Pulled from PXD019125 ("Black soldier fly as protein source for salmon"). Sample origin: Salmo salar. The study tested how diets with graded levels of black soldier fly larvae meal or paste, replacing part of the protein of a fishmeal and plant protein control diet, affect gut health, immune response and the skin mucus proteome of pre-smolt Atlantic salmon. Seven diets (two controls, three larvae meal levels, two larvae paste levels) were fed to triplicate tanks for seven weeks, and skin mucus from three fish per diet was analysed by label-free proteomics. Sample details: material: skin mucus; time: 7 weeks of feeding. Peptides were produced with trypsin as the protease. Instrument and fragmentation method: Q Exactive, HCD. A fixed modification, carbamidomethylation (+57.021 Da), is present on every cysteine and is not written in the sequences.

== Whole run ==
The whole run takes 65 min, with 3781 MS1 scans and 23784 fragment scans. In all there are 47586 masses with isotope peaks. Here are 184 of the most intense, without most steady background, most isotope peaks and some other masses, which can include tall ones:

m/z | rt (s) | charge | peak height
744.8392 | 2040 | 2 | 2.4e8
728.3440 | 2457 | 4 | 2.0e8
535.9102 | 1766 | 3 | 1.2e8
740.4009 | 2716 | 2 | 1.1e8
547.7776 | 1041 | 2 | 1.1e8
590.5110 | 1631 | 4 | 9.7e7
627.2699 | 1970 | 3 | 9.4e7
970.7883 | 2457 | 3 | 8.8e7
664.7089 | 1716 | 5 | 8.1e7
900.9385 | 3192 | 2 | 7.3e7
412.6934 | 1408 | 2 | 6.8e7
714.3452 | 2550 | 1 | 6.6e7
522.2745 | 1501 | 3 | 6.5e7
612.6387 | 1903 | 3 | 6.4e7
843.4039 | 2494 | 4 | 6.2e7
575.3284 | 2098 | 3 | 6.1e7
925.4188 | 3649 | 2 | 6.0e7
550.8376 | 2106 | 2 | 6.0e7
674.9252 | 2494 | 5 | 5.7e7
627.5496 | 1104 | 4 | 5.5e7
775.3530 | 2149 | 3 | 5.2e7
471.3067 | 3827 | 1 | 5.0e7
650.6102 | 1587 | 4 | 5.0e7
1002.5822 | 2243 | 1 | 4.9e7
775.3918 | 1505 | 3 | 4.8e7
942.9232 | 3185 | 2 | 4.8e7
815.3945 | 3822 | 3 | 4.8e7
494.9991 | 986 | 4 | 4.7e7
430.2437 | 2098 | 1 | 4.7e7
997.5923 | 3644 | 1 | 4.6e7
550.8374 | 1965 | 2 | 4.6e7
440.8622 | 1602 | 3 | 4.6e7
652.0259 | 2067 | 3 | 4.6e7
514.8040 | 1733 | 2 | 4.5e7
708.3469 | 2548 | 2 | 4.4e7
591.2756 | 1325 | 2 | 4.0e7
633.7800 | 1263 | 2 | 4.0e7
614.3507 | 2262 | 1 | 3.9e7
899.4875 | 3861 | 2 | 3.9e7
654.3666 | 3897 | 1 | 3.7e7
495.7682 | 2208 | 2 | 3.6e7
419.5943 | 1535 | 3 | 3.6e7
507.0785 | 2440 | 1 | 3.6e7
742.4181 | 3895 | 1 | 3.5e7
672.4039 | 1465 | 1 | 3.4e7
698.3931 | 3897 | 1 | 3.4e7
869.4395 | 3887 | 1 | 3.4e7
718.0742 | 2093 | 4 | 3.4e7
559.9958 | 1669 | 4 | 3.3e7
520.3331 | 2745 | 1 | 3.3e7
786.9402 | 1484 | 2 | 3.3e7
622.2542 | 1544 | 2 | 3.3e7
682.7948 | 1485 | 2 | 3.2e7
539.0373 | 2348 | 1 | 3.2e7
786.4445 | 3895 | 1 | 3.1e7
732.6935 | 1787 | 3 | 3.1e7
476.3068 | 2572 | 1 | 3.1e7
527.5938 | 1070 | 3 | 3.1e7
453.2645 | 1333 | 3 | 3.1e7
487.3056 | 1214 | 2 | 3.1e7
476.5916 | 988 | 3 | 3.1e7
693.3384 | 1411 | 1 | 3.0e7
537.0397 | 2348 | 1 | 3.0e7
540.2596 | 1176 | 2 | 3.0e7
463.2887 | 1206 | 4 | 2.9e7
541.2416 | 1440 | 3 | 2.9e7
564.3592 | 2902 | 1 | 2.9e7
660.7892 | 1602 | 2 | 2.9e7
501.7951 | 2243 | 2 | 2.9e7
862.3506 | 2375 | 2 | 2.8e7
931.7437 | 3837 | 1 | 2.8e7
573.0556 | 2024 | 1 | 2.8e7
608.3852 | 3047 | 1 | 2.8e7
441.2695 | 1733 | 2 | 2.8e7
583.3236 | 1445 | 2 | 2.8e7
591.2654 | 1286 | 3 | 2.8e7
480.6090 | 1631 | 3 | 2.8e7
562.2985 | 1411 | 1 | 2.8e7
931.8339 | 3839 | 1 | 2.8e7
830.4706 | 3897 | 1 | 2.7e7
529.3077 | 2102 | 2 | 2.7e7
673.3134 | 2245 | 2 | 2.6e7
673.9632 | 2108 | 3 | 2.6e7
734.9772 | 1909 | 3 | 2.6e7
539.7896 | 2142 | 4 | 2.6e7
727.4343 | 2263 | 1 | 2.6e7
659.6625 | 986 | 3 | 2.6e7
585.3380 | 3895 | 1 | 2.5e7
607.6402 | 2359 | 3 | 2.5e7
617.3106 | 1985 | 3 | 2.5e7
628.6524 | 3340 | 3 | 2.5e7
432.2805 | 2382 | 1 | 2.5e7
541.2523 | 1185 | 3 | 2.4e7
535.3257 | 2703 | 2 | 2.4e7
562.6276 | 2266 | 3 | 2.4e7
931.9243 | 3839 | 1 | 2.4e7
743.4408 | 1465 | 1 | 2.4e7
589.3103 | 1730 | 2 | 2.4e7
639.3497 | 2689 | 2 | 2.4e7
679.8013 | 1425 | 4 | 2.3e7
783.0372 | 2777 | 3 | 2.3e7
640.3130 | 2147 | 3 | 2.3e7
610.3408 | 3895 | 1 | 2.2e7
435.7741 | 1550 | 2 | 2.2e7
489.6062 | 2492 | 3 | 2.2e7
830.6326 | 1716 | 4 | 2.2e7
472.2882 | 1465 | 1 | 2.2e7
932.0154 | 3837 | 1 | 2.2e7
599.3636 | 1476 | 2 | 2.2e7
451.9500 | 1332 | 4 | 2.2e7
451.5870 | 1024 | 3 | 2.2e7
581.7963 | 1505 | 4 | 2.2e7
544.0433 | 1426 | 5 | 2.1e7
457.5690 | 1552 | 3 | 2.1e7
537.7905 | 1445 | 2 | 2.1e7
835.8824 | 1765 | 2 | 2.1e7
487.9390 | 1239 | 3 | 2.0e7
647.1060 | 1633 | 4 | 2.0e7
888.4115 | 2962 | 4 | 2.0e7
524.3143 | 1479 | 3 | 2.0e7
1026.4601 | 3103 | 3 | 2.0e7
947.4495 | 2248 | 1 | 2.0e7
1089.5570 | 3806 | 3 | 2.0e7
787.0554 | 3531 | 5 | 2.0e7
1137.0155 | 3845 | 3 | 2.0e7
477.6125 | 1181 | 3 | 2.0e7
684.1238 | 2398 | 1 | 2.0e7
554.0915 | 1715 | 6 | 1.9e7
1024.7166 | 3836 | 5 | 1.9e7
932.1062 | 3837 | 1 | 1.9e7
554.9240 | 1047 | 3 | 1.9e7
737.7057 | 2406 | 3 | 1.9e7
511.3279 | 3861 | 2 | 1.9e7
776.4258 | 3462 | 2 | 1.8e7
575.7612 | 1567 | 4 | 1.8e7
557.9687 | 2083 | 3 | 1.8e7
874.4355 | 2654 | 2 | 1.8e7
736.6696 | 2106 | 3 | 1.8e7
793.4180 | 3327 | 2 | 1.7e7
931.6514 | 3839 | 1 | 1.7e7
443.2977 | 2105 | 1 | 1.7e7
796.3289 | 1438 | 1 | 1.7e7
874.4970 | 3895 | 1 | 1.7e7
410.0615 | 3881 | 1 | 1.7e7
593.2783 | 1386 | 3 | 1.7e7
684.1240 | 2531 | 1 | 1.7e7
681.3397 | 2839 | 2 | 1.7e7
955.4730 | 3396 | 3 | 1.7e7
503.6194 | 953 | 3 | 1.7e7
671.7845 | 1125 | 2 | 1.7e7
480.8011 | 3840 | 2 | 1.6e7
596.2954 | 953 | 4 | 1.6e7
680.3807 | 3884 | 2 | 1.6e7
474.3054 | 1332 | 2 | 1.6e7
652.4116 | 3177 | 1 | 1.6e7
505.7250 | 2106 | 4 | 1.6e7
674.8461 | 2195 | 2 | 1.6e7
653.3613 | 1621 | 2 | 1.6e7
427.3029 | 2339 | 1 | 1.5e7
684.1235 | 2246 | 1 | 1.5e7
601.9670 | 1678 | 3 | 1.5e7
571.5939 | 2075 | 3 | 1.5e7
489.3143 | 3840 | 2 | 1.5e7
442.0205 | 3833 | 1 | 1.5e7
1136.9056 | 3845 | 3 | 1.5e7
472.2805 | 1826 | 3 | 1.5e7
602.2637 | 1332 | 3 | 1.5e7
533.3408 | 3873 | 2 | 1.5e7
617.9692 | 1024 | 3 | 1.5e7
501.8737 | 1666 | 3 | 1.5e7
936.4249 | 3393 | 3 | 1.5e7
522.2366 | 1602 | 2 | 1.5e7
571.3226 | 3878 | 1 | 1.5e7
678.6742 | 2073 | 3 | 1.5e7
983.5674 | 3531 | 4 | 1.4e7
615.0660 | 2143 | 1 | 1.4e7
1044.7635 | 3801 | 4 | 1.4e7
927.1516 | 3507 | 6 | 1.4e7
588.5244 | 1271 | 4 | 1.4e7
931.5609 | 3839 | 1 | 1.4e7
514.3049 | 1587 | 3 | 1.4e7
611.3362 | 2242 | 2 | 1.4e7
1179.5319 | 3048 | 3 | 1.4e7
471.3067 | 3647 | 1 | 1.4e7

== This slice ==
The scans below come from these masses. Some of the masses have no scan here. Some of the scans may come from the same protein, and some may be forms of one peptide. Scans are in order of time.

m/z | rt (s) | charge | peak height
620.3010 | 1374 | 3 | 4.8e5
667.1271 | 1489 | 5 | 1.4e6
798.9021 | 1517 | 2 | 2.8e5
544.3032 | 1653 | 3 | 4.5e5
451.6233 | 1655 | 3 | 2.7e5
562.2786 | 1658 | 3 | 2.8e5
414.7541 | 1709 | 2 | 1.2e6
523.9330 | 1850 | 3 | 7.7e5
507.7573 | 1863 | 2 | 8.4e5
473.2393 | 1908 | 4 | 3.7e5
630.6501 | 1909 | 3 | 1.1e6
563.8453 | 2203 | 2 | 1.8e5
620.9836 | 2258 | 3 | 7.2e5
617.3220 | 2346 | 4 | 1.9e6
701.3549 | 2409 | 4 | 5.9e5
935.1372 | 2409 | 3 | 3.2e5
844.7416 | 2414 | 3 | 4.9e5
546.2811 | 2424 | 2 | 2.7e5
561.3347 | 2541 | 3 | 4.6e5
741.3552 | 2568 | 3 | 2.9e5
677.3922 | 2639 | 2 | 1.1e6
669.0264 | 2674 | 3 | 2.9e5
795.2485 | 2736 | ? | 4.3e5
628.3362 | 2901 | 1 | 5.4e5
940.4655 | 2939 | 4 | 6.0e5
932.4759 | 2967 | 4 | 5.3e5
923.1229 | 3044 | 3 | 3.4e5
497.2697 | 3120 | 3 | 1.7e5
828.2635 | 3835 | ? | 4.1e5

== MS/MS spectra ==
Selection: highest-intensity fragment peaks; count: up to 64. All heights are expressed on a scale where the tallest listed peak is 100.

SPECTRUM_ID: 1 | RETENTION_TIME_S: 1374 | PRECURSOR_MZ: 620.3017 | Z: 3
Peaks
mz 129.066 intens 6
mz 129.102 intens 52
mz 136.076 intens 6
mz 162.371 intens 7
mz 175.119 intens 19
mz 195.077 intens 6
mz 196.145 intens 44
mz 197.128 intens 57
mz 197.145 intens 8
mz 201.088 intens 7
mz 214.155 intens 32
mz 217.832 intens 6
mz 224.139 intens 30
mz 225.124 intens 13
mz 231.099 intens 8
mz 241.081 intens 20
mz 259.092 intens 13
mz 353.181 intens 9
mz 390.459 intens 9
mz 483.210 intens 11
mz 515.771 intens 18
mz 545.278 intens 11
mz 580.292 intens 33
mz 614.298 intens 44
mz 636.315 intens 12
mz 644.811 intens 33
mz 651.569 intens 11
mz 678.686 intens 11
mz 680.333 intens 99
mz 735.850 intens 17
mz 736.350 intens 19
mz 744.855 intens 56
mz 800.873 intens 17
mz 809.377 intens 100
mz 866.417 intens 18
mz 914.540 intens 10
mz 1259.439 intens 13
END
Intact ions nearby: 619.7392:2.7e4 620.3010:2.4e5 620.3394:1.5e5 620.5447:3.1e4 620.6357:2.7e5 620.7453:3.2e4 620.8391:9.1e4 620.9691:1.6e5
Best candidate: QLEEAEEEVTRANANR (confidence 0.99)
Source protein: Myosin-9 (LOC106586497, A0ABM3DVN7)
Fragment matches: y1 at 175.119 | internal EA at 201.088 | a2 at 214.155 | b2-H2O at 224.139 | b2-NH3 at 225.124 | internal EE-CO at 231.099 | internal EE-H2O at 241.081 | internal EE at 259.092 | b3-H2O at 353.181 | b4-NH3 at 483.210 | y9^2 at 515.771 | y5 at 545.278 | y10^2 at 580.292 | p-H2O^3 at 614.298 | y11^2 at 644.811 | y12^2 at 680.333 | y13-H2O^2 at 735.850 | y13-H2O^2 M+1 at 736.350 | y13^2 at 744.855 | y14^2 at 809.377

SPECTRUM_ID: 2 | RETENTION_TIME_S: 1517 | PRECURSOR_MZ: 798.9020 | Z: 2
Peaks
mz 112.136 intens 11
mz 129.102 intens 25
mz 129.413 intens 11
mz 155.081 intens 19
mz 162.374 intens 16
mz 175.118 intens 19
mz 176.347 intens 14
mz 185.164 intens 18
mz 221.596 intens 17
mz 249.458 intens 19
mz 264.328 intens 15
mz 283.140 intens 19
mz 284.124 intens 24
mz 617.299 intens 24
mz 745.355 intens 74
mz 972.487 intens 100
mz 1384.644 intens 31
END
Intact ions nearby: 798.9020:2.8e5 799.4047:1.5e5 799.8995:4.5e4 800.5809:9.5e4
Best candidate: LVGPEENLQQDQAR (confidence 0.90)
Source protein: procollagen-lysine 5-dioxygenase (plod3, A0ABM3DFT5)
Fragment matches: internal GP at 155.081 | y1 at 175.118 | a2 at 185.164 | internal GPE at 284.124 | y5 at 617.299 | y6 at 745.355 | y8 at 972.487 | y12 at 1384.644

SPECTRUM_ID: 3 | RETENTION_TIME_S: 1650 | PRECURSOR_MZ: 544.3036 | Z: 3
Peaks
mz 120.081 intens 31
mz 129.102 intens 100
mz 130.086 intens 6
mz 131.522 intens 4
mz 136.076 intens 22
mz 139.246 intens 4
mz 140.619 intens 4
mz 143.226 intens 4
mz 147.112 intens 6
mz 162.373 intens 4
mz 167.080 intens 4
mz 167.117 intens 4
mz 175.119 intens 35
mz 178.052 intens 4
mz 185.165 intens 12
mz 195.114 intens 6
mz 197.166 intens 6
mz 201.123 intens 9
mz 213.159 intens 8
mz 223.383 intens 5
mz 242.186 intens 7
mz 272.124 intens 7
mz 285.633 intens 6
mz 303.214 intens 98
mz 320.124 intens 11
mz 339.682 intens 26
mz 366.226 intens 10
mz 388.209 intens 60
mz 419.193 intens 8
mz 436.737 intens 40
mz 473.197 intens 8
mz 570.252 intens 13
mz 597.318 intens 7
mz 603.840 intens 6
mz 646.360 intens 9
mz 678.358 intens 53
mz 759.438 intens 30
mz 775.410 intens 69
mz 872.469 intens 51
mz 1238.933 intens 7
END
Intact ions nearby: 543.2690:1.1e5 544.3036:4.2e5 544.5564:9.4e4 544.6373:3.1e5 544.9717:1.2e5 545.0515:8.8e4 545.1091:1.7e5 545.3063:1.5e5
Best candidate: LKVFDGVPPPYDKR (confidence 0.90)
Source protein: Large ribosomal subunit protein uL13 (RL13A, C0H7C9)
Fragment matches: imm F at 120.081 | imm Y at 136.076 | internal PP-CO at 167.117 | y1 at 175.119 | internal PP at 195.114 | b2 at 242.186 | internal DGV at 272.124 | y2 at 303.214 | internal FDG at 320.124 | y5^2 at 339.682 | y6^2 at 388.209 | internal VFDG at 419.193 | y7^2 at 436.737 | internal PPPYD at 570.252 | y5 at 678.358 | b7 at 759.438 | y6 at 775.410 | y7 at 872.469

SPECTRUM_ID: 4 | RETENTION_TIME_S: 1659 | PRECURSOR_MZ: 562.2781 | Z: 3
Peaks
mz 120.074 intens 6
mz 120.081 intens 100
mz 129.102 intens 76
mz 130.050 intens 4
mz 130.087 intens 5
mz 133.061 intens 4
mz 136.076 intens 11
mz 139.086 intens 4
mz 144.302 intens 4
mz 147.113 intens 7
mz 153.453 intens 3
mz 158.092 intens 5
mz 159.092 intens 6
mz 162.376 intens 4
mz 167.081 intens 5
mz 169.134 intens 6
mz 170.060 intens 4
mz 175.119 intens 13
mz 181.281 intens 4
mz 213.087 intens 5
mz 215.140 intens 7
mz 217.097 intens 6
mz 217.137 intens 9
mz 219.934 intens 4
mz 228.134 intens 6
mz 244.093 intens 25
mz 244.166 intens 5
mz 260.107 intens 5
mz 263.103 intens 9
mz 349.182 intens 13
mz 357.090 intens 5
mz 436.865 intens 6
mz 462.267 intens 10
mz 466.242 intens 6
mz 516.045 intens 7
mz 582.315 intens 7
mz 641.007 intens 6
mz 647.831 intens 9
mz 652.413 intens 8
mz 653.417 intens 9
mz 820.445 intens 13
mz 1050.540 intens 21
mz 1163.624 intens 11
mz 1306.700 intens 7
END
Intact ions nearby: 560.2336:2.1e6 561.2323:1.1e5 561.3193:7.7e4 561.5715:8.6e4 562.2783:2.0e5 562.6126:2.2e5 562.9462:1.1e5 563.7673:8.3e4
Best candidate: FDQMLTEEKTISSR (confidence 0.99)
Source protein: Myosin-9 (LOC106586497, A0ABM3DVN7)
Fragment matches: imm F at 120.081 | y1-NH3 at 158.092 | y1 at 175.119 | internal LT at 215.140 | internal DQ at 244.093 | internal QM at 260.107 | b2 at 263.103 | y3 at 349.182 | y4 at 462.267 | y8-H2O^2 at 466.242 | y10^2 at 582.315 | y11^2 at 647.831 | y7 at 820.445 | y9 at 1050.540 | y10 at 1163.624

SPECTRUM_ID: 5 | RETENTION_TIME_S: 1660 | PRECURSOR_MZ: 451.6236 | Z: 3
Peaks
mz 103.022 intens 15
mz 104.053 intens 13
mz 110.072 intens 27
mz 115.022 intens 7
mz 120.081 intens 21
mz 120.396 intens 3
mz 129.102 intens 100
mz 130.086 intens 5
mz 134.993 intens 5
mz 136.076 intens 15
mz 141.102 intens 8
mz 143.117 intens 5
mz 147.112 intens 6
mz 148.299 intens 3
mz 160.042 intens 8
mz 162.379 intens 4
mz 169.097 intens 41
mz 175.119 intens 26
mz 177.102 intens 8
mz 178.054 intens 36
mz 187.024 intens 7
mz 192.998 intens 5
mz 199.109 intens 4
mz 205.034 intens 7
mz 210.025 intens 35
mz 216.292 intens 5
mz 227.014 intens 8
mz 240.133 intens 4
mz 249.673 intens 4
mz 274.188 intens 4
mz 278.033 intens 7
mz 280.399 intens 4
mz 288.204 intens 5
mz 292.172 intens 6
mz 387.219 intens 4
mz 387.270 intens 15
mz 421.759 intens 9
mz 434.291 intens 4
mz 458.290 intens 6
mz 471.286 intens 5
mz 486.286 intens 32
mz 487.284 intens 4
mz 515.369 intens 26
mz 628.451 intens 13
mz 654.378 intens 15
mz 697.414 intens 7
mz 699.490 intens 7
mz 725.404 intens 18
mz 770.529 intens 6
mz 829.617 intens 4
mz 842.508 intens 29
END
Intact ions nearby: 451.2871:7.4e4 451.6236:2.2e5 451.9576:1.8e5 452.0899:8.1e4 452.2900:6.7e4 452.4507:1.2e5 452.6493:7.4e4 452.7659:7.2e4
Best candidate: RMVVPAALKIVR (confidence 0.99)
Source protein: Large ribosomal subunit protein uL13 (RL13A, C0H7C9)
Fragment matches: imm M at 104.053 | y1 at 175.119 | internal PAA at 240.133 | y4-NH3^2 at 249.673 | y2 at 274.188 | b5^2 at 292.172 | b3 at 387.219 | y3 at 387.270 | y8^2 at 434.291 | a4 at 458.290 | b4 at 486.286 | y4 at 515.369 | y5 at 628.451 | b6 at 654.378 | a7 at 697.414 | y6 at 699.490 | b7 at 725.404 | y7 at 770.529

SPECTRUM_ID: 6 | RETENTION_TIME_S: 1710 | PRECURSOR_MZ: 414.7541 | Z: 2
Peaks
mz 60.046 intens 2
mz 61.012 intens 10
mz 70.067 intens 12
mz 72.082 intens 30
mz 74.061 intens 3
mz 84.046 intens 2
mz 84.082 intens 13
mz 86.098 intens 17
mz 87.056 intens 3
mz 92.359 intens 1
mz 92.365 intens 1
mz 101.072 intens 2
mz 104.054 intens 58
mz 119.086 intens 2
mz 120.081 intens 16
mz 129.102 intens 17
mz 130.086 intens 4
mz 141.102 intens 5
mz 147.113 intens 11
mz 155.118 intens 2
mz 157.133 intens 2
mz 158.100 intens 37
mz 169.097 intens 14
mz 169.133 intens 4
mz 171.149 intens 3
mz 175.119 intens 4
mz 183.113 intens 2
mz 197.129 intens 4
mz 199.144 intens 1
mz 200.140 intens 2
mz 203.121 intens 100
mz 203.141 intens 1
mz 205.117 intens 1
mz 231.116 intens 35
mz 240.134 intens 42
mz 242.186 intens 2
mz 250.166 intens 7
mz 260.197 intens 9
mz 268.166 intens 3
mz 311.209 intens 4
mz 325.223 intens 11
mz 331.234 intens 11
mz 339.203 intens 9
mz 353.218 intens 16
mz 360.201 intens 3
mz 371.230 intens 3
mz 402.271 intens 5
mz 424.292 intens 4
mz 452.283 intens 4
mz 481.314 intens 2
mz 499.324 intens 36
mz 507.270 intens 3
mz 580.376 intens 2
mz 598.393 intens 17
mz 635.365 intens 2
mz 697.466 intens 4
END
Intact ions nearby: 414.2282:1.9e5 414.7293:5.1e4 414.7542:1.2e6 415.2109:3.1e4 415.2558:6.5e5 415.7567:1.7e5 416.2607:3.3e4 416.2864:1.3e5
Best candidate: MVVPAALK (confidence 0.99)
Source protein: Large ribosomal subunit protein uL13 (RL13A, C0H7C9)
Fragment matches: imm P at 70.067 | imm V at 72.082 | imm K-NH3 at 84.082 | imm L/I at 86.098 | imm M at 104.054 | y1-H2O at 129.102 | y1-NH3 at 130.086 | internal PA-CO at 141.102 | y1 at 147.113 | internal PA at 169.097 | internal VP-CO at 169.133 | internal VV-CO at 171.149 | internal VP at 197.129 | internal VV at 199.144 | a2 at 203.121 | b2 at 231.116 | internal PAA at 240.134 | y2-H2O at 242.186 | y5^2 at 250.166 | y2 at 260.197 | internal VPA at 268.166 | y3 at 331.234 | internal VPAA at 339.203 | internal PAAL at 353.218 | y4 at 402.271 | y5 at 499.324 | y6 at 598.393 | y7 at 697.466

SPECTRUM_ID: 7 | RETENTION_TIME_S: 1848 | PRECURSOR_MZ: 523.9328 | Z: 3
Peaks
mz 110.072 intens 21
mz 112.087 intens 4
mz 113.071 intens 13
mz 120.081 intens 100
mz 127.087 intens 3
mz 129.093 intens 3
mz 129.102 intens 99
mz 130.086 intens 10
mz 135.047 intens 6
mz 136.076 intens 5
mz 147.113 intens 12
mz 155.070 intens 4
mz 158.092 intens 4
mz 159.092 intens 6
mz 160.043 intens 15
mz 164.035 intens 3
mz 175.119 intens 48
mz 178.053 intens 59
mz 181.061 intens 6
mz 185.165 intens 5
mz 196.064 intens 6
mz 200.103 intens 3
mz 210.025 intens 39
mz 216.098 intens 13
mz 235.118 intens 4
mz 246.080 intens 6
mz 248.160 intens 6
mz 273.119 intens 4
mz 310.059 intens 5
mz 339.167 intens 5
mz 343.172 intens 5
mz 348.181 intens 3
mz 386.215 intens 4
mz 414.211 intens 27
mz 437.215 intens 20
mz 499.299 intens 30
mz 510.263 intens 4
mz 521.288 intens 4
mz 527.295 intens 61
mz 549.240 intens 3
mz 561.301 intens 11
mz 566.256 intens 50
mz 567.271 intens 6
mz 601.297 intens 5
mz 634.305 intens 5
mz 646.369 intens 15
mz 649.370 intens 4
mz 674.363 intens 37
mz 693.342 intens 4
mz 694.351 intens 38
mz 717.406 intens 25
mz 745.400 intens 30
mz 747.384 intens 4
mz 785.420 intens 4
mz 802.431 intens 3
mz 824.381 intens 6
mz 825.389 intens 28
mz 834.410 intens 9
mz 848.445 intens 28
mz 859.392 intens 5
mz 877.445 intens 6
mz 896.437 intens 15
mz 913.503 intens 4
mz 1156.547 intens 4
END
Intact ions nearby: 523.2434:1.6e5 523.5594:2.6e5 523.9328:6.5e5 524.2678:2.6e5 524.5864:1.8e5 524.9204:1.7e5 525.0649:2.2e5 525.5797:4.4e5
Best candidate: RGEALFAMKEFDR (confidence 0.99)
Source protein: peptidylprolyl isomerase (LOC123724471, A0ABM3CCB1)
Fragment matches: imm R-NH3 at 112.087 | imm F at 120.081 | y1-NH3 at 158.092 | y1 at 175.119 | y2-NH3 at 273.119 | y5-NH3^2 at 339.167 | b3 at 343.172 | a4 at 386.215 | b4 at 414.211 | y3 at 437.215 | a5 at 499.299 | b5-NH3 at 510.263 | b5 at 527.295 | y4 at 566.256 | a6 at 646.369 | b6 at 674.363 | y5 at 694.351 | a7 at 717.406 | b7 at 745.400 | y6 at 825.389 | y7 at 896.437

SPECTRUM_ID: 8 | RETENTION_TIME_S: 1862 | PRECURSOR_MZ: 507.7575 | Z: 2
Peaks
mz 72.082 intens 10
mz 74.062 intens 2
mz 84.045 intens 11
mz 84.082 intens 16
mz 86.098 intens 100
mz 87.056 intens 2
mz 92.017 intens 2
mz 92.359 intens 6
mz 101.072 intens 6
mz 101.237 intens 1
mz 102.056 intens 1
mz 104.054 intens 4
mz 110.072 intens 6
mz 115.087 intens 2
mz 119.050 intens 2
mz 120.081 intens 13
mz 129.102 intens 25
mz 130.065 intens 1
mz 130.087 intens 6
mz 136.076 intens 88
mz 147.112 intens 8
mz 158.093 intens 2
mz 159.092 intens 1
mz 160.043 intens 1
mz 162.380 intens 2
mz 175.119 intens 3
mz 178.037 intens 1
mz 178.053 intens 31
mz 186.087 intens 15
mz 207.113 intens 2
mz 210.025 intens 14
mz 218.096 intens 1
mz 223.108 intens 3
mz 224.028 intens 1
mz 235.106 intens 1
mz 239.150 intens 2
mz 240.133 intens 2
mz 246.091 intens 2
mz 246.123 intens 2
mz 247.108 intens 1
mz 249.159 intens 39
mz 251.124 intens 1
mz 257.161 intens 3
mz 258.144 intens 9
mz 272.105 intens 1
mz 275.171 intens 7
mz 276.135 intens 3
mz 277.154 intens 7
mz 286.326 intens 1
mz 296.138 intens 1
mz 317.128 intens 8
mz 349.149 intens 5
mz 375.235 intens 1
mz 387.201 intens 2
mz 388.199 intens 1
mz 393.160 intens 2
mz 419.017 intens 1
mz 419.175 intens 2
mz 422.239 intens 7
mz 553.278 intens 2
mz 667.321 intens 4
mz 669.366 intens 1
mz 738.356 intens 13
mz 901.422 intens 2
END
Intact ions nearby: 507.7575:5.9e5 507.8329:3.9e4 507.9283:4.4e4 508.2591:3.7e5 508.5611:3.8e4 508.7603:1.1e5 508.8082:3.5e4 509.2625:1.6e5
Best candidate: LYANMFQK (confidence 0.98)
Source protein: peptidylprolyl isomerase (LOC123724471, A0ABM3CCB1)
Fragment matches: imm Q-NH3 at 84.045 | imm K-NH3 at 84.082 | imm L/I at 86.098 | imm N at 87.056 | imm Q at 101.072 | imm M at 104.054 | imm F at 120.081 | y1-H2O at 129.102 | y1-NH3 at 130.087 | imm Y at 136.076 | y1 at 147.112 | internal AN-CO at 158.093 | internal AN at 186.087 | internal YA-CO at 207.113 | internal NM-CO at 218.096 | internal YA at 235.106 | internal NM at 246.091 | a2 at 249.159 | y2-H2O at 257.161 | y2-NH3 at 258.144 | y2 at 275.171 | internal FQ at 276.135 | b2 at 277.154 | internal ANM at 317.128 | internal YAN at 349.149 | internal NMF at 393.160 | y3 at 422.239 | y4 at 553.278 | y5 at 667.321 | y6 at 738.356 | y7 at 901.422

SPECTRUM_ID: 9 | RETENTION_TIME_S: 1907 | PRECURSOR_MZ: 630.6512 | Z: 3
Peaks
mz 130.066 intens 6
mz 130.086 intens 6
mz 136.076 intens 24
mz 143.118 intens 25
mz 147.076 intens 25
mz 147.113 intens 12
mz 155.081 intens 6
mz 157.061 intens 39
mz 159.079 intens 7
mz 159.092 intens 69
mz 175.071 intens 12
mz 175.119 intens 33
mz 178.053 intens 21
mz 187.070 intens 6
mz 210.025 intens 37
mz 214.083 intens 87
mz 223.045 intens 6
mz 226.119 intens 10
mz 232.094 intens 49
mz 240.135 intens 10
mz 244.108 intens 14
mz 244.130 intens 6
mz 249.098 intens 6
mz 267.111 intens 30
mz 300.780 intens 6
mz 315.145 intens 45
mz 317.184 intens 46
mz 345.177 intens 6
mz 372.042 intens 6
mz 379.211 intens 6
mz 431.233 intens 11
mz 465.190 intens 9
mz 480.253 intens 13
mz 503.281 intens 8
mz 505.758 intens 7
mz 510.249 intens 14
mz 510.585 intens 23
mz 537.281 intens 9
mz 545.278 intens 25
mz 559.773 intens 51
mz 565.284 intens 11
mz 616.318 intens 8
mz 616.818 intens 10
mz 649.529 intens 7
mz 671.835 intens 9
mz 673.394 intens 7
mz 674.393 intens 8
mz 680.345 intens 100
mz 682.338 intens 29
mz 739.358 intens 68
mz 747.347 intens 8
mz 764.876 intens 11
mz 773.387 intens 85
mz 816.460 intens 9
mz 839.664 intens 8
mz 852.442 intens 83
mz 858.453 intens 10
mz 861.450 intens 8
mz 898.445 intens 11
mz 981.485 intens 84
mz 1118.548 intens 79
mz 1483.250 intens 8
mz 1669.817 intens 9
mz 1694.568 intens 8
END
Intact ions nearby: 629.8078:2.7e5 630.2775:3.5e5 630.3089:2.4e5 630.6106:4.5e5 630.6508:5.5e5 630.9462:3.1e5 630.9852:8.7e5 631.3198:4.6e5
Best candidate: SSGLWGAIHELGHNQQR (confidence 0.99)
Source protein: TRPM8 channel-associated factor homolog (LOC106580827, A0A1S3NQR7)
Fragment matches: a2 at 147.076 | b2-H2O at 157.061 | imm W at 159.092 | b2 at 175.071 | y1 at 175.119 | b3-H2O at 214.083 | b3 at 232.094 | internal WG at 244.108 | internal HE-H2O at 249.098 | internal HE at 267.111 | internal WGA at 315.145 | a4 at 317.184 | b4 at 345.177 | internal GAIH at 379.211 | y3 at 431.233 | y4 at 545.278 | y9^2 at 559.773 | y10^2 at 616.318 | y10^2 M+1 at 616.818 | y12-NH3^2 at 671.835 | y12^2 at 680.345 | y5 at 682.338 | y6 at 739.358 | y13-NH3^2 at 764.876 | y13^2 at 773.387 | y7 at 852.442 | y8 at 981.485 | y9 at 1118.548

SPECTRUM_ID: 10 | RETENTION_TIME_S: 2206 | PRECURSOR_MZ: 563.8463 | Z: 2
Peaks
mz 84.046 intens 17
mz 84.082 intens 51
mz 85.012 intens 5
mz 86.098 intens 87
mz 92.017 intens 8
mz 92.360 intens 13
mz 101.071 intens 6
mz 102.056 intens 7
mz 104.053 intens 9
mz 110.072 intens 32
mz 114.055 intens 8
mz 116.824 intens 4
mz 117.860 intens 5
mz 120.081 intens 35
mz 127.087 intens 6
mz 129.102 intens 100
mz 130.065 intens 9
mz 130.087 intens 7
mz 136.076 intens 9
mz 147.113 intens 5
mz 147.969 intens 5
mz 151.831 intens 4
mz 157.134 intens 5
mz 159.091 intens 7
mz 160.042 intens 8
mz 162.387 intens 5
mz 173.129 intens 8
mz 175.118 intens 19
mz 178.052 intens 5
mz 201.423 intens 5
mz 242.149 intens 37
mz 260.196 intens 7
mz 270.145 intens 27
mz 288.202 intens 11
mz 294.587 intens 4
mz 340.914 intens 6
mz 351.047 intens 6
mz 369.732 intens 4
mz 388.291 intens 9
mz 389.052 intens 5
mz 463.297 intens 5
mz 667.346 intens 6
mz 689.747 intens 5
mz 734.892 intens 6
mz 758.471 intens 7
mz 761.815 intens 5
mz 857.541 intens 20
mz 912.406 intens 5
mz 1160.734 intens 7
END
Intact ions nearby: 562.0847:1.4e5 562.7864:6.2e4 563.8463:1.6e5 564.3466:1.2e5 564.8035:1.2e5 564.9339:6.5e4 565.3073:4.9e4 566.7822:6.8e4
Best candidate: (+42.01)-AGVVELQKLK (confidence 0.70)
Source protein: SAP domain-containing ribonucleoprotein isoform X2 (sarnp, A0A1S3LB33), if the peptide is right
Fragment matches: imm E-H2O at 84.046 | imm K-NH3 at 84.082 | imm L/I at 86.098 | imm Q at 101.071 | imm E at 102.056 | b1 at 114.055 | y1-H2O at 129.102 | y1-NH3 at 130.087 | y1 at 147.113 | a3 at 242.149 | y2 at 260.196 | b3 at 270.145 | y3 at 388.291 | y6 at 758.471 | y7 at 857.541

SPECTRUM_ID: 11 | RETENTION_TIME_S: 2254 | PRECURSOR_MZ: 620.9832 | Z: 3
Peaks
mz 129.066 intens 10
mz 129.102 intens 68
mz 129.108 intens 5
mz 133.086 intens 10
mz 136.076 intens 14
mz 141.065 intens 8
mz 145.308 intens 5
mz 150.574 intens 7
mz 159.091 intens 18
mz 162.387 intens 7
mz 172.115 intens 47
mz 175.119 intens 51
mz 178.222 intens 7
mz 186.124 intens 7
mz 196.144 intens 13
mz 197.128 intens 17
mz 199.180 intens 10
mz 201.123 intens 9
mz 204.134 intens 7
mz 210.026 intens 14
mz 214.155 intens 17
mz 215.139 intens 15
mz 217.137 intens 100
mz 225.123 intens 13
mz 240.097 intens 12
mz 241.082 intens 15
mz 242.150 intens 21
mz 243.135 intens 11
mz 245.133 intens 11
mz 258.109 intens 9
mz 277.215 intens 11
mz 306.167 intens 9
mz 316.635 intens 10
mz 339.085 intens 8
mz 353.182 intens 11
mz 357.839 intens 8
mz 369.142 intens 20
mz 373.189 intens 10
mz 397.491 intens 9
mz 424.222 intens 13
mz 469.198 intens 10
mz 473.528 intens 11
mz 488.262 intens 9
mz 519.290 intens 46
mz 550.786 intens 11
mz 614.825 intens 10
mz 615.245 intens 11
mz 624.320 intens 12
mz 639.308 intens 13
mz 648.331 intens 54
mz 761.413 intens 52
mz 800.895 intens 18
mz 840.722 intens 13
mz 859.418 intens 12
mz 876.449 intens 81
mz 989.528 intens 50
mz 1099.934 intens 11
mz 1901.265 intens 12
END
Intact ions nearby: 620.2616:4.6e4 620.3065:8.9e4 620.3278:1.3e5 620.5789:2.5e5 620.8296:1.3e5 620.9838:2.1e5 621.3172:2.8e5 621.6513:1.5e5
Best candidate: MLQLEEQLDLESKER (confidence 0.99)
Source protein: Myosin-9 (LOC106586497, A0ABM3DVN7)
Fragment matches: y1 at 175.119 | internal LQ-CO at 214.155 | internal LE-CO at 215.139 | a2 at 217.137 | internal LE-H2O at 225.123 | internal EQ-H2O at 240.097 | internal LQ at 242.150 | internal LE at 243.135 | b2 at 245.133 | internal EQ at 258.109 | b3 at 373.189 | y4 at 519.290 | y9-NH3^2 at 550.786 | y5 at 648.331 | y6 at 761.413 | y7-NH3 at 859.418 | y7 at 876.449 | y8 at 989.528

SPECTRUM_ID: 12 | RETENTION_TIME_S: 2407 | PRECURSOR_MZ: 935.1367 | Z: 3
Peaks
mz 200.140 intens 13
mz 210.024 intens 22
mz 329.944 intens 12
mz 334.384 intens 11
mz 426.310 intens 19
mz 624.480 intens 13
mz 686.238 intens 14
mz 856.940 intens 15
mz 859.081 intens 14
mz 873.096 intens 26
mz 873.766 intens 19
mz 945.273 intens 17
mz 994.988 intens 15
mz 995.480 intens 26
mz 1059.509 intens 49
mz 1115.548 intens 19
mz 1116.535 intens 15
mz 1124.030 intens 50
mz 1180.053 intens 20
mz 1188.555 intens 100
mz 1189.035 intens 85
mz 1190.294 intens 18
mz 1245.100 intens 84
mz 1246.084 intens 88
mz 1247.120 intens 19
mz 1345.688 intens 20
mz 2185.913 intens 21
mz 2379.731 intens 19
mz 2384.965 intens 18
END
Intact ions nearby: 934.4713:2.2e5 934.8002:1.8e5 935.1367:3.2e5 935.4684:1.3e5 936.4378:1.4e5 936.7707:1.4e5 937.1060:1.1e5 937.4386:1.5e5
Best candidate: IAKLEEELEEEQLNTEMVNDRLR selected as M+2 (confidence 0.60)
Source protein: Myosin-9 (LOC106586497, A0ABM3DVN7), if the peptide is right
Fragment matches: internal AK at 200.140 | b4 at 426.310 | y21^3 at 873.096 | y16^2 at 994.988 | y17^2 at 1059.509 | y18^2 at 1124.030 | y19^2 at 1188.555 | y20^2 at 1245.100

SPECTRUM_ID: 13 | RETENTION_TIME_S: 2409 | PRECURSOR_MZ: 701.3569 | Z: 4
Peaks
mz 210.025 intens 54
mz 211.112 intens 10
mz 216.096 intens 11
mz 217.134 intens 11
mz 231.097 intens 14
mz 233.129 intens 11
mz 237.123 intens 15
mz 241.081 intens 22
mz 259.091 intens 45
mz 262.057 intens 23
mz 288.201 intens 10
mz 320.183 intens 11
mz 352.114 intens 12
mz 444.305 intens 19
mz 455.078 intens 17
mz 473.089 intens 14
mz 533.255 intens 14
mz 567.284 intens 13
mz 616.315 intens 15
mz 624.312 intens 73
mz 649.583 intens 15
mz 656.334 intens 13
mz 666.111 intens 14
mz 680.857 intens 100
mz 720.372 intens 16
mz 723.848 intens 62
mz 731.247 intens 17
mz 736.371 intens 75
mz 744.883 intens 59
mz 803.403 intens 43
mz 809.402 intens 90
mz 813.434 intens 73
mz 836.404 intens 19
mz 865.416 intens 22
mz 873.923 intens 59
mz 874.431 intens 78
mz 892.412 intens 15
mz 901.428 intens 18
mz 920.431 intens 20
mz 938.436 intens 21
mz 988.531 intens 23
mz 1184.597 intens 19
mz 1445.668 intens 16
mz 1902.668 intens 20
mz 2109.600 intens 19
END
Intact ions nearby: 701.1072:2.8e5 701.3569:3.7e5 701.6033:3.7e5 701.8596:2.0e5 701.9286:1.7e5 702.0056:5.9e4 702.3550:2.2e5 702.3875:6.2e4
Best candidate: IAKLEEELEEEQLNTEMVNDRLR selected as M+1 (confidence 0.90)
Source protein: Myosin-9 (LOC106586497, A0ABM3DVN7)
Fragment matches: internal NT at 216.096 | internal TE at 231.097 | internal EE-H2O at 241.081 | internal EE at 259.091 | y2 at 288.201 | y3 at 444.305 | y9^2 at 567.284 | y10^2 at 624.312 | y11^2 at 680.857 | y12-NH3^2 at 736.371 | y12^2 at 744.883 | y13^2 at 809.402 | b7 at 813.434 | y14-NH3^2 at 865.416 | y14^2 at 873.923 | y14^2 M+1 at 874.431 | y15^2 at 938.436 | b10 at 1184.597

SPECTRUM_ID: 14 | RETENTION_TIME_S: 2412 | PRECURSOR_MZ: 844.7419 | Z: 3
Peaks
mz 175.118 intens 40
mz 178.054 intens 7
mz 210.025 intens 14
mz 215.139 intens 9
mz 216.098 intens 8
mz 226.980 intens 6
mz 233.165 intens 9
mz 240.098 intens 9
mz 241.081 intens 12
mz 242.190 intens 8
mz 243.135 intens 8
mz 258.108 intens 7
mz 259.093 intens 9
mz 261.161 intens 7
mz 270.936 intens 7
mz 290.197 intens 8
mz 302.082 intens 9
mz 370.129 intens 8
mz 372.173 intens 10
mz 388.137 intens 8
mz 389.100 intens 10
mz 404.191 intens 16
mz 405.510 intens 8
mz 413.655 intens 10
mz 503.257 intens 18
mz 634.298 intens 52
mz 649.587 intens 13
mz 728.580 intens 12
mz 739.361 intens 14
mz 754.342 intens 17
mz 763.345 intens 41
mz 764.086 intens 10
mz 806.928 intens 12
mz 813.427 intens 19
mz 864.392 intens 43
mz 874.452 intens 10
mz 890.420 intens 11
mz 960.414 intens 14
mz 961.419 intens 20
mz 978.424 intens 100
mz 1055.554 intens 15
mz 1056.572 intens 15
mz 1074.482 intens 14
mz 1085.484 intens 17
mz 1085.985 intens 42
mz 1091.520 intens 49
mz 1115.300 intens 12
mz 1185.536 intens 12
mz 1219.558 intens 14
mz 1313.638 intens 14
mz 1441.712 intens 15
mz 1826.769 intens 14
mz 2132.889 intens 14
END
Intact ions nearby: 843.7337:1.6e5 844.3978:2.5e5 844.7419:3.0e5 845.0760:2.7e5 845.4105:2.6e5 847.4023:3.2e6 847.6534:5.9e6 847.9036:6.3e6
Best candidate: IAKLEEELEEEQLNTEMVNDR (confidence 0.99)
Source protein: Myosin-9 (LOC106586497, A0ABM3DVN7)
Fragment matches: y1 at 175.118 | internal LE-CO at 215.139 | internal NT at 216.098 | internal EQ-H2O at 240.098 | internal EE-H2O at 241.081 | internal LE at 243.135 | internal EQ at 258.108 | internal EE at 259.093 | internal LEE at 372.173 | internal EEE at 388.137 | y3 at 404.191 | y4 at 503.257 | y5 at 634.298 | y6 at 763.345 | b7 at 813.427 | y7 at 864.392 | y8-H2O at 960.414 | y8-NH3 at 961.419 | y8 at 978.424 | b9 at 1055.554 | y9-NH3 at 1074.482 | y9 at 1091.520 | y10 at 1219.558 | b11 at 1313.638 | b12 at 1441.712

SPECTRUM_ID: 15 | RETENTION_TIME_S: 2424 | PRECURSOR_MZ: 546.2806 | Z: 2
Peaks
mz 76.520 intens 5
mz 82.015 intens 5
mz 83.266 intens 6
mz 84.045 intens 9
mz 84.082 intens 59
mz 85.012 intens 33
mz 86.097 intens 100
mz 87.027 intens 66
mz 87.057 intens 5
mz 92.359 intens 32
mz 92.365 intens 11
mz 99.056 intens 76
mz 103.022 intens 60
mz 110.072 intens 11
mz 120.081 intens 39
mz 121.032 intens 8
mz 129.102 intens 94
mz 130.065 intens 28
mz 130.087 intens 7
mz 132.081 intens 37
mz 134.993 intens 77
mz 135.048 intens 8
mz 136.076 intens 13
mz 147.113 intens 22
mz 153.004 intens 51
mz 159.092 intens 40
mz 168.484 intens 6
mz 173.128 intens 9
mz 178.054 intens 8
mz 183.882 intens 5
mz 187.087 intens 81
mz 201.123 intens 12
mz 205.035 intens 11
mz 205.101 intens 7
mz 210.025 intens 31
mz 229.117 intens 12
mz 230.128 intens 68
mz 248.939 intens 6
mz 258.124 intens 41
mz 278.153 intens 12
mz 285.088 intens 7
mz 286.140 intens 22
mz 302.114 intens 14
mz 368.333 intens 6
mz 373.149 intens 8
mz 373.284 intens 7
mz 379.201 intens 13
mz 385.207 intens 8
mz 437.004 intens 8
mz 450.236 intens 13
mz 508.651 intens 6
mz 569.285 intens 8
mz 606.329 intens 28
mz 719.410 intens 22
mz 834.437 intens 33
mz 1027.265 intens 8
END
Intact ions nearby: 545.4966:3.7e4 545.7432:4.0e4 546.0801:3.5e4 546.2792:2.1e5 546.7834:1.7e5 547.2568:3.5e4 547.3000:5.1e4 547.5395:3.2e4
Best candidate: AWDLGVATMK (confidence 0.99)
Source protein: peptidylprolyl isomerase (LOC123724471, A0ABM3CCB1)
Fragment matches: imm K-NH3 at 84.082 | imm L/I at 86.097 | y1-H2O at 129.102 | y1-NH3 at 130.087 | y1 at 147.113 | imm W at 159.092 | a2 at 230.128 | b2 at 258.124 | y2 at 278.153 | internal DLG at 286.140 | b3 at 373.149 | y3 at 379.201 | internal DLGV at 385.207 | y4 at 450.236 | y6 at 606.329 | y7 at 719.410 | y8 at 834.437

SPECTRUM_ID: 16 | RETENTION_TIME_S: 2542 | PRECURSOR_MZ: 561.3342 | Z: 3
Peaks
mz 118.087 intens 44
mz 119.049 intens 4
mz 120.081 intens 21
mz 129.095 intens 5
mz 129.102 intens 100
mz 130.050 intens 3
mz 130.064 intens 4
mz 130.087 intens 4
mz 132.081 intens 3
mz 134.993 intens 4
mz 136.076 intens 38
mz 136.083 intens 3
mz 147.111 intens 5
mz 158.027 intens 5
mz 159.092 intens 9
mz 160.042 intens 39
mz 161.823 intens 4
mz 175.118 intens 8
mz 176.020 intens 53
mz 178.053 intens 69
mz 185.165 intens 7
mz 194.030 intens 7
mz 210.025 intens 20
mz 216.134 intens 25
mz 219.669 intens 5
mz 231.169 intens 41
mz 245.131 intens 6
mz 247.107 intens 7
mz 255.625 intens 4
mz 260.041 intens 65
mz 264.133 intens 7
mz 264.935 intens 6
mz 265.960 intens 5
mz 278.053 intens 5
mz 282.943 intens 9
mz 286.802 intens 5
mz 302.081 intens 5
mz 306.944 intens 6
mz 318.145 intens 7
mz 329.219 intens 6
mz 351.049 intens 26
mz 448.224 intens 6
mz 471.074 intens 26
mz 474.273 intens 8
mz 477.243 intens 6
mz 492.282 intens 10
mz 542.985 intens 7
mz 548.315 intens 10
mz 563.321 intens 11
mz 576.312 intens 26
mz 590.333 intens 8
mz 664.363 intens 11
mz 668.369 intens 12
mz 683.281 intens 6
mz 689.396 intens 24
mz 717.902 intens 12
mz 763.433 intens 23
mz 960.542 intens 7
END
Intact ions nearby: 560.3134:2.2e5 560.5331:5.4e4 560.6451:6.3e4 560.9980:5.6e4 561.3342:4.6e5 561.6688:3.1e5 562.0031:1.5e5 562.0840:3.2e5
Best candidate: ISKYTAVLKQYGVLV (confidence 0.80)
Source protein: Large ribosomal subunit protein uL13 (RL13A, C0H7C9), if the peptide is right
Fragment matches: y1 at 118.087 | imm Y at 136.076 | y2 at 231.169 | b3 at 329.219 | b4-H2O at 474.273 | internal KQYG at 477.243 | b4 at 492.282 | b5-NH3 at 576.312 | b6 at 664.363 | b12-NH3^2 at 668.369 | b13-NH3^2 at 717.902 | b7 at 763.433

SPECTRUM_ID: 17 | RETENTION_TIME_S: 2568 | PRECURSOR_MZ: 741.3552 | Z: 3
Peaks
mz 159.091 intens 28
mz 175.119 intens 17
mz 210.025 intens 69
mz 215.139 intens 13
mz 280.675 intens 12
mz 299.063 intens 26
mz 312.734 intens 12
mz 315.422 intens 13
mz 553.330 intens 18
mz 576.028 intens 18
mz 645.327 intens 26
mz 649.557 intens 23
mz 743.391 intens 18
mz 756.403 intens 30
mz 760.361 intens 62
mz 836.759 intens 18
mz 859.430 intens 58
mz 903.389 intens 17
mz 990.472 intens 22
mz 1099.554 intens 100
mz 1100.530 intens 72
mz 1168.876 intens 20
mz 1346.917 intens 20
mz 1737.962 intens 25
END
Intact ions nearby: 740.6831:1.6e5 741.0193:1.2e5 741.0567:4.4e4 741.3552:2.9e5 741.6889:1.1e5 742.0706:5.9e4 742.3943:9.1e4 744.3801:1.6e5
Best candidate: TRLQQELDDMMVDQDNLR selected as M+2 (confidence 0.90)
Source protein: Myosin-9 (LOC106586497, A0ABM3DVN7)
Fragment matches: y1 at 175.119 | y5 at 645.327 | b6 at 756.403 | y6 at 760.361 | y7 at 859.430 | y8 at 990.472

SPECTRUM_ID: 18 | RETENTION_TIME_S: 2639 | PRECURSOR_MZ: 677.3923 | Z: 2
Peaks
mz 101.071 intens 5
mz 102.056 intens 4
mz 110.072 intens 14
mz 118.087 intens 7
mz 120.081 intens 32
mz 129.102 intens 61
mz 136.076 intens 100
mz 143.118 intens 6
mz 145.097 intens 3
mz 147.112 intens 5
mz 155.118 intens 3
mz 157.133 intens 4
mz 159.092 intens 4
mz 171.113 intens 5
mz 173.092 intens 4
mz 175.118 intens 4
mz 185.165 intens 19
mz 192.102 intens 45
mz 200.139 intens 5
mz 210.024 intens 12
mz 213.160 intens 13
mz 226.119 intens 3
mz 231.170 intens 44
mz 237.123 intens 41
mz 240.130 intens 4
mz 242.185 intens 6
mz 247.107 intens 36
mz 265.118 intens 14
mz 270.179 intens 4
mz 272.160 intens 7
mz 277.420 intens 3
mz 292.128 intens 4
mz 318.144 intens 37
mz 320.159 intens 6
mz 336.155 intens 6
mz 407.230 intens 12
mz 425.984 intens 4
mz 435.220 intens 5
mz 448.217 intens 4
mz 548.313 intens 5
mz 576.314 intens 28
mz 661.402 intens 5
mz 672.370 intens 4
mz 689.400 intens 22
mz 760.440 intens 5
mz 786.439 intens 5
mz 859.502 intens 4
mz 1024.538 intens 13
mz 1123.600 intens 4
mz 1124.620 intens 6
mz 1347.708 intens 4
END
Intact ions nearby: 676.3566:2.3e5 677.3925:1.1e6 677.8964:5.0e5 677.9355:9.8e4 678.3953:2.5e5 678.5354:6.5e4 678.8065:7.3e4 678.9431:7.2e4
Best candidate: YTAVLKQYGVLV (confidence 0.99)
Source protein: Large ribosomal subunit protein uL13 (RL13A, C0H7C9)
Fragment matches: imm Q at 101.071 | y1 at 118.087 | imm Y at 136.076 | internal AV-CO at 143.118 | internal TA-CO at 145.097 | internal AV at 171.113 | internal TA at 173.092 | y2-H2O at 213.160 | y2 at 231.170 | a2 at 237.123 | internal LK at 242.185 | b2-H2O at 247.107 | b2 at 265.118 | internal GVL at 270.179 | internal TAV at 272.160 | internal QY at 292.128 | b3-H2O at 318.144 | internal YGV at 320.159 | b3 at 336.155 | a4 at 407.230 | b4 at 435.220 | internal QYGV at 448.217 | b5 at 548.313 | b7-H2O at 786.439 | b9 at 1024.538 | b10 at 1123.600

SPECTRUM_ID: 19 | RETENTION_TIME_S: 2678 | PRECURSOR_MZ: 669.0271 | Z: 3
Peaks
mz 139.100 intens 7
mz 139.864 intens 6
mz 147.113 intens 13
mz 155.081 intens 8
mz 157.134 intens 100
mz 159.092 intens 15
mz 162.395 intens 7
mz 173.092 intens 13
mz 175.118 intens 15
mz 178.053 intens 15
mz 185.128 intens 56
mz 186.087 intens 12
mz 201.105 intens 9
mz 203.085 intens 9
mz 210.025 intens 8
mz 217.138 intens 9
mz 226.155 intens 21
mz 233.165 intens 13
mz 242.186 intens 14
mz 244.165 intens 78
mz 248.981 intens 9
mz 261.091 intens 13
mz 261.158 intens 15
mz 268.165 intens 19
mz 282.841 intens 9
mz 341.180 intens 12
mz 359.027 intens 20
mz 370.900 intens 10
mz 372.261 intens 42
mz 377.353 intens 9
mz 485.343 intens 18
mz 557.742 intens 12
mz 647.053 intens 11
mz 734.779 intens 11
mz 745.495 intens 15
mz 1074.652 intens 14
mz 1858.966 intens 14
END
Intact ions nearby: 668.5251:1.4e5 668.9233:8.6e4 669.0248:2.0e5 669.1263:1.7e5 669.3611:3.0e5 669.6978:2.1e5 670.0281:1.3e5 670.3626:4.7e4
Best candidate: ALTAMEQGEESLFIIKPK (confidence 0.90)
Source protein: peptidylprolyl isomerase (LOC123724471, A0ABM3CCB1)
Fragment matches: y1 at 147.113 | internal TA-H2O at 155.081 | a2 at 157.134 | internal TA at 173.092 | b2 at 185.128 | internal QG at 186.087 | internal AM at 203.085 | y2-H2O at 226.155 | internal LF-CO at 233.165 | internal IK at 242.186 | y2 at 244.165 | internal ME at 261.091 | internal LF at 261.158 | b3-H2O at 268.165 | y3 at 372.261 | y4 at 485.343 | y6 at 745.495 | y9 at 1074.652 | b17 at 1858.966

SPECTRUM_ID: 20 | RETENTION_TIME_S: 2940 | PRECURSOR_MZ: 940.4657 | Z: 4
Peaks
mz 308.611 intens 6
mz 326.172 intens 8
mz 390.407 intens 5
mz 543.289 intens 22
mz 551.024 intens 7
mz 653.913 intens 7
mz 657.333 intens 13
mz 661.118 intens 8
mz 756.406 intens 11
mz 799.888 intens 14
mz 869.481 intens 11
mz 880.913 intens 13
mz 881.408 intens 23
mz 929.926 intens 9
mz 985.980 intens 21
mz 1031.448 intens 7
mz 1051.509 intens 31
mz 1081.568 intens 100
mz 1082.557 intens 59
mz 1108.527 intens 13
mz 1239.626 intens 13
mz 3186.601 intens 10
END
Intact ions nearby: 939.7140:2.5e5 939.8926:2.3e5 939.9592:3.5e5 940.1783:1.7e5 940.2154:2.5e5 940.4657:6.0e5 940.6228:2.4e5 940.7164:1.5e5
Best candidate: FVADVQISHGFMHAGYPIMIQSSSAPDLVNPEAAR selected as M+3 (confidence 0.90)
Source protein: a variant or close relative of TRPM8 channel-associated factor homolog (LOC106580827, A0A1S3NQR7)
Fragment matches: internal PDL at 326.172 | y5 at 543.289 | y6 at 657.333 | y7 at 756.406 | y8 at 869.481 | b16^2 at 880.913 | b16^2 M+1 at 881.408 | b18^2 at 985.980 | b19^2 at 1051.509 | y10 at 1081.568 | y31^3 at 1108.527 | y12 at 1239.626

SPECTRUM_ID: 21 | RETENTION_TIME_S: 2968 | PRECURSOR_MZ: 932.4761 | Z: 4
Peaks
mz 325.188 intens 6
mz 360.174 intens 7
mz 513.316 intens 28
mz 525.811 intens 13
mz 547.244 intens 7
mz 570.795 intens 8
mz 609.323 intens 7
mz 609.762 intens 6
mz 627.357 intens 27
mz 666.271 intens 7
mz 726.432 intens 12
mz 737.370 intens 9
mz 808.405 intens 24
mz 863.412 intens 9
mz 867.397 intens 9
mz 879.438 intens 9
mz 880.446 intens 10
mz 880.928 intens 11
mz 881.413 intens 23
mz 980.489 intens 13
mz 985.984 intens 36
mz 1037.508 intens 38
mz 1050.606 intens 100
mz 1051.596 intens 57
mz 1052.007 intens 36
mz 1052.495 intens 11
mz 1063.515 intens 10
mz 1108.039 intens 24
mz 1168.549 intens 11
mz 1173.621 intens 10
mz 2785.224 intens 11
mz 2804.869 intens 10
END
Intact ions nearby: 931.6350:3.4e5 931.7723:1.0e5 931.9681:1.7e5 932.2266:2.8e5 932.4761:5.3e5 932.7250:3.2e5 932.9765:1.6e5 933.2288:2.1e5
Best candidate: FVADVQISHGFMHAGYPIMIQSSSAPNLVNPVAAR selected as M+2 (confidence 0.60)
Source protein: TRPM8 channel-associated factor homolog (LOC106580827, A0A1S3NQR7), if the peptide is right
Fragment matches: internal PNL at 325.188 | y5 at 513.316 | y10^2 at 525.811 | y6 at 627.357 | y7 at 726.432 | b16^2 at 880.928 | b9-NH3 at 980.489 | b18^2 at 985.984 | b10-NH3 at 1037.508 | y10 at 1050.606 | b20^2 at 1108.039

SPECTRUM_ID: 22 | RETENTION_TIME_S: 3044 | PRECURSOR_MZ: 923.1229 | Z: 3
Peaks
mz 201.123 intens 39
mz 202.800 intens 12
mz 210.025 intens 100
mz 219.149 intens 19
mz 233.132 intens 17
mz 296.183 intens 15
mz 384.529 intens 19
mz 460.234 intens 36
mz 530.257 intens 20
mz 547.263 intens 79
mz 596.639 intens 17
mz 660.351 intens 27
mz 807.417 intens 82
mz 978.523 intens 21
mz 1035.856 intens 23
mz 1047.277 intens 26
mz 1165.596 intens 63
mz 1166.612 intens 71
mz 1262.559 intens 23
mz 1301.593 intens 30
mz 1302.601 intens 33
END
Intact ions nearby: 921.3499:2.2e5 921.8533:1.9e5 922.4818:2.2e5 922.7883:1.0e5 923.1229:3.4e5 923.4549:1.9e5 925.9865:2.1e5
Best candidate: VRINCNTAGGEEWLSTGLFLSPGMR selected as M+2 (confidence 0.90)
Source protein: TRPM8 channel-associated factor homolog (LOC106580827, A0A1S3NQR7)
Fragment matches: internal LS at 201.123 | y4 at 460.234 | y5 at 547.263 | y6 at 660.351 | y7 at 807.417 | y11 at 1165.596 | b12 at 1301.593 | b12 M+1 at 1302.601

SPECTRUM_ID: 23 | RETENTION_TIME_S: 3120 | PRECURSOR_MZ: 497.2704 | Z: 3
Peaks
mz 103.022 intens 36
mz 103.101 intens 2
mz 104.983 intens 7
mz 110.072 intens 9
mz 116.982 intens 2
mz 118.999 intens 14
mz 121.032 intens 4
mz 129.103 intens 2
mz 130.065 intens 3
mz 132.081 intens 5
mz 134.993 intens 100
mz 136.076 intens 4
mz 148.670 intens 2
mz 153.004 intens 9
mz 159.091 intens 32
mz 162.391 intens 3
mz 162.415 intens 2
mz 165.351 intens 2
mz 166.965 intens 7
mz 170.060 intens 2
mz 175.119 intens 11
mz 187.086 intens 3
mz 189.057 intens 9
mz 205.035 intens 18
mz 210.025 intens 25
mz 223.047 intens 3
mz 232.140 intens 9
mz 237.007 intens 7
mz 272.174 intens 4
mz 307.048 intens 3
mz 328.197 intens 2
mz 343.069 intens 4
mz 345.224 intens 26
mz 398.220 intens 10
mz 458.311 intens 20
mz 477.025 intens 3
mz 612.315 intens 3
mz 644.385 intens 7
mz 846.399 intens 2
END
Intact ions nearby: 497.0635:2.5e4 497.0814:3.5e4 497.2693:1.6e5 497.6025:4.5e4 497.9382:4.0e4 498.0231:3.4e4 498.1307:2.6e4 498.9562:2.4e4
Best candidate: IFHVDYAWILGR (confidence 0.99)
Source protein: Apolipoprotein D (LOC106590494, A0A1S3QAT7)
Fragment matches: imm H at 110.072 | imm Y at 136.076 | imm W at 159.091 | y1 at 175.119 | y2 at 232.140 | y3-NH3 at 328.197 | y3 at 345.224 | b3 at 398.220 | y4 at 458.311 | b5 at 612.315 | y5 at 644.385 | b7 at 846.399

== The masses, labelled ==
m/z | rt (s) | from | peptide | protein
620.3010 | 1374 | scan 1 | QLEEAEEEVTRANANR | Myosin-9 (A0ABM3DVN7)
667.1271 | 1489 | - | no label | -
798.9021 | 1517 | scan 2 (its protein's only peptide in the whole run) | LVGPEENLQQDQAR | plod3 (rests on one peptide)
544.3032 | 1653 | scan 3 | LKVFDGVPPPYDKR | RL13A
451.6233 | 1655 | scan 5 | RMVVPAALKIVR | RL13A
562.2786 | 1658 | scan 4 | FDQMLTEEKTISSR | Myosin-9 (A0ABM3DVN7)
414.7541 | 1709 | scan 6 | MVVPAALK | RL13A
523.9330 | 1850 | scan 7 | RGEALFAMKEFDR | peptidylprolyl isomerase (A0ABM3CCB1)
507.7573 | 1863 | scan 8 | LYANMFQK | peptidylprolyl isomerase (A0ABM3CCB1)
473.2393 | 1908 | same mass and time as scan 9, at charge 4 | SSGLWGAIHELGHNQQR | TRPM8 channel-associated factor homolog (A0A1S3NQR7)
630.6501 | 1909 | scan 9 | SSGLWGAIHELGHNQQR | TRPM8 channel-associated factor homolog (A0A1S3NQR7)
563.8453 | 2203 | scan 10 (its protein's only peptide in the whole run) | (+42.01)-AGVVELQKLK (uncertain) | sarnp, if the peptide is right (rests on one peptide)
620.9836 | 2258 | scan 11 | MLQLEEQLDLESKER | Myosin-9 (A0ABM3DVN7)
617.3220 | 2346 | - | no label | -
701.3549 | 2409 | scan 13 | IAKLEEELEEEQLNTEMVNDRLR selected as M+1 | Myosin-9 (A0ABM3DVN7)
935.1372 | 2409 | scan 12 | IAKLEEELEEEQLNTEMVNDRLR selected as M+2 (uncertain) | Myosin-9 (A0ABM3DVN7), if the peptide is right
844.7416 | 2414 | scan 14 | IAKLEEELEEEQLNTEMVNDR | Myosin-9 (A0ABM3DVN7)
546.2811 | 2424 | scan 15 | AWDLGVATMK | peptidylprolyl isomerase (A0ABM3CCB1)
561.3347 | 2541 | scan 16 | ISKYTAVLKQYGVLV (uncertain) | RL13A, if the peptide is right
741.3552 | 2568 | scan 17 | TRLQQELDDMMVDQDNLR selected as M+2 | Myosin-9 (A0ABM3DVN7)
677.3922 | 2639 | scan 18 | YTAVLKQYGVLV | RL13A
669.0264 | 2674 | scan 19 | ALTAMEQGEESLFIIKPK | peptidylprolyl isomerase (A0ABM3CCB1)
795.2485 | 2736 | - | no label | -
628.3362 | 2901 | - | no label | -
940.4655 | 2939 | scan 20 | FVADVQISHGFMHAGYPIMIQSSSAPDLVNPEAAR selected as M+3 | a variant or close relative of TRPM8 channel-associated factor homolog (A0A1S3NQR7)
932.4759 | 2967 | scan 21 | FVADVQISHGFMHAGYPIMIQSSSAPNLVNPVAAR selected as M+2 (uncertain) | TRPM8 channel-associated factor homolog (A0A1S3NQR7), if the peptide is right
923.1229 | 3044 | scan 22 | VRINCNTAGGEEWLSTGLFLSPGMR selected as M+2 | TRPM8 channel-associated factor homolog (A0A1S3NQR7)
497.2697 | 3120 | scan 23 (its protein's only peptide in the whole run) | IFHVDYAWILGR | Apolipoprotein D (A0A1S3QAT7) (rests on one peptide)
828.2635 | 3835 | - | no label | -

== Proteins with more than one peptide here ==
- Scans 1, 4, 11, 13, 14 and 17: 6 peptides of Myosin-9 (LOC106586497, A0ABM3DVN7). These scans cover residues 1420-1437, 1450-1463, 1735-1757, 1820-1834 and 1882-1897 of its 1962 residues. Scan 12 may belong here too.
- Scans 3, 5, 6 and 18: 4 peptides of Large ribosomal subunit protein uL13 (RL13A, C0H7C9). These scans cover residues 147-160, 162-173 and 237-248 of its 248 residues. Scan 16 may belong here too.
- Scans 7, 8, 15 and 19: 4 peptides of peptidylprolyl isomerase (LOC123724471, A0ABM3CCB1). These scans cover residues 86-95, 204-221, 356-368 and 407-414 of its 443 residues.
- Scans 9, 20 and 22: 3 peptides of TRPM8 channel-associated factor homolog (LOC106580827, A0A1S3NQR7) or of its close relatives. Scan 21 may belong here too.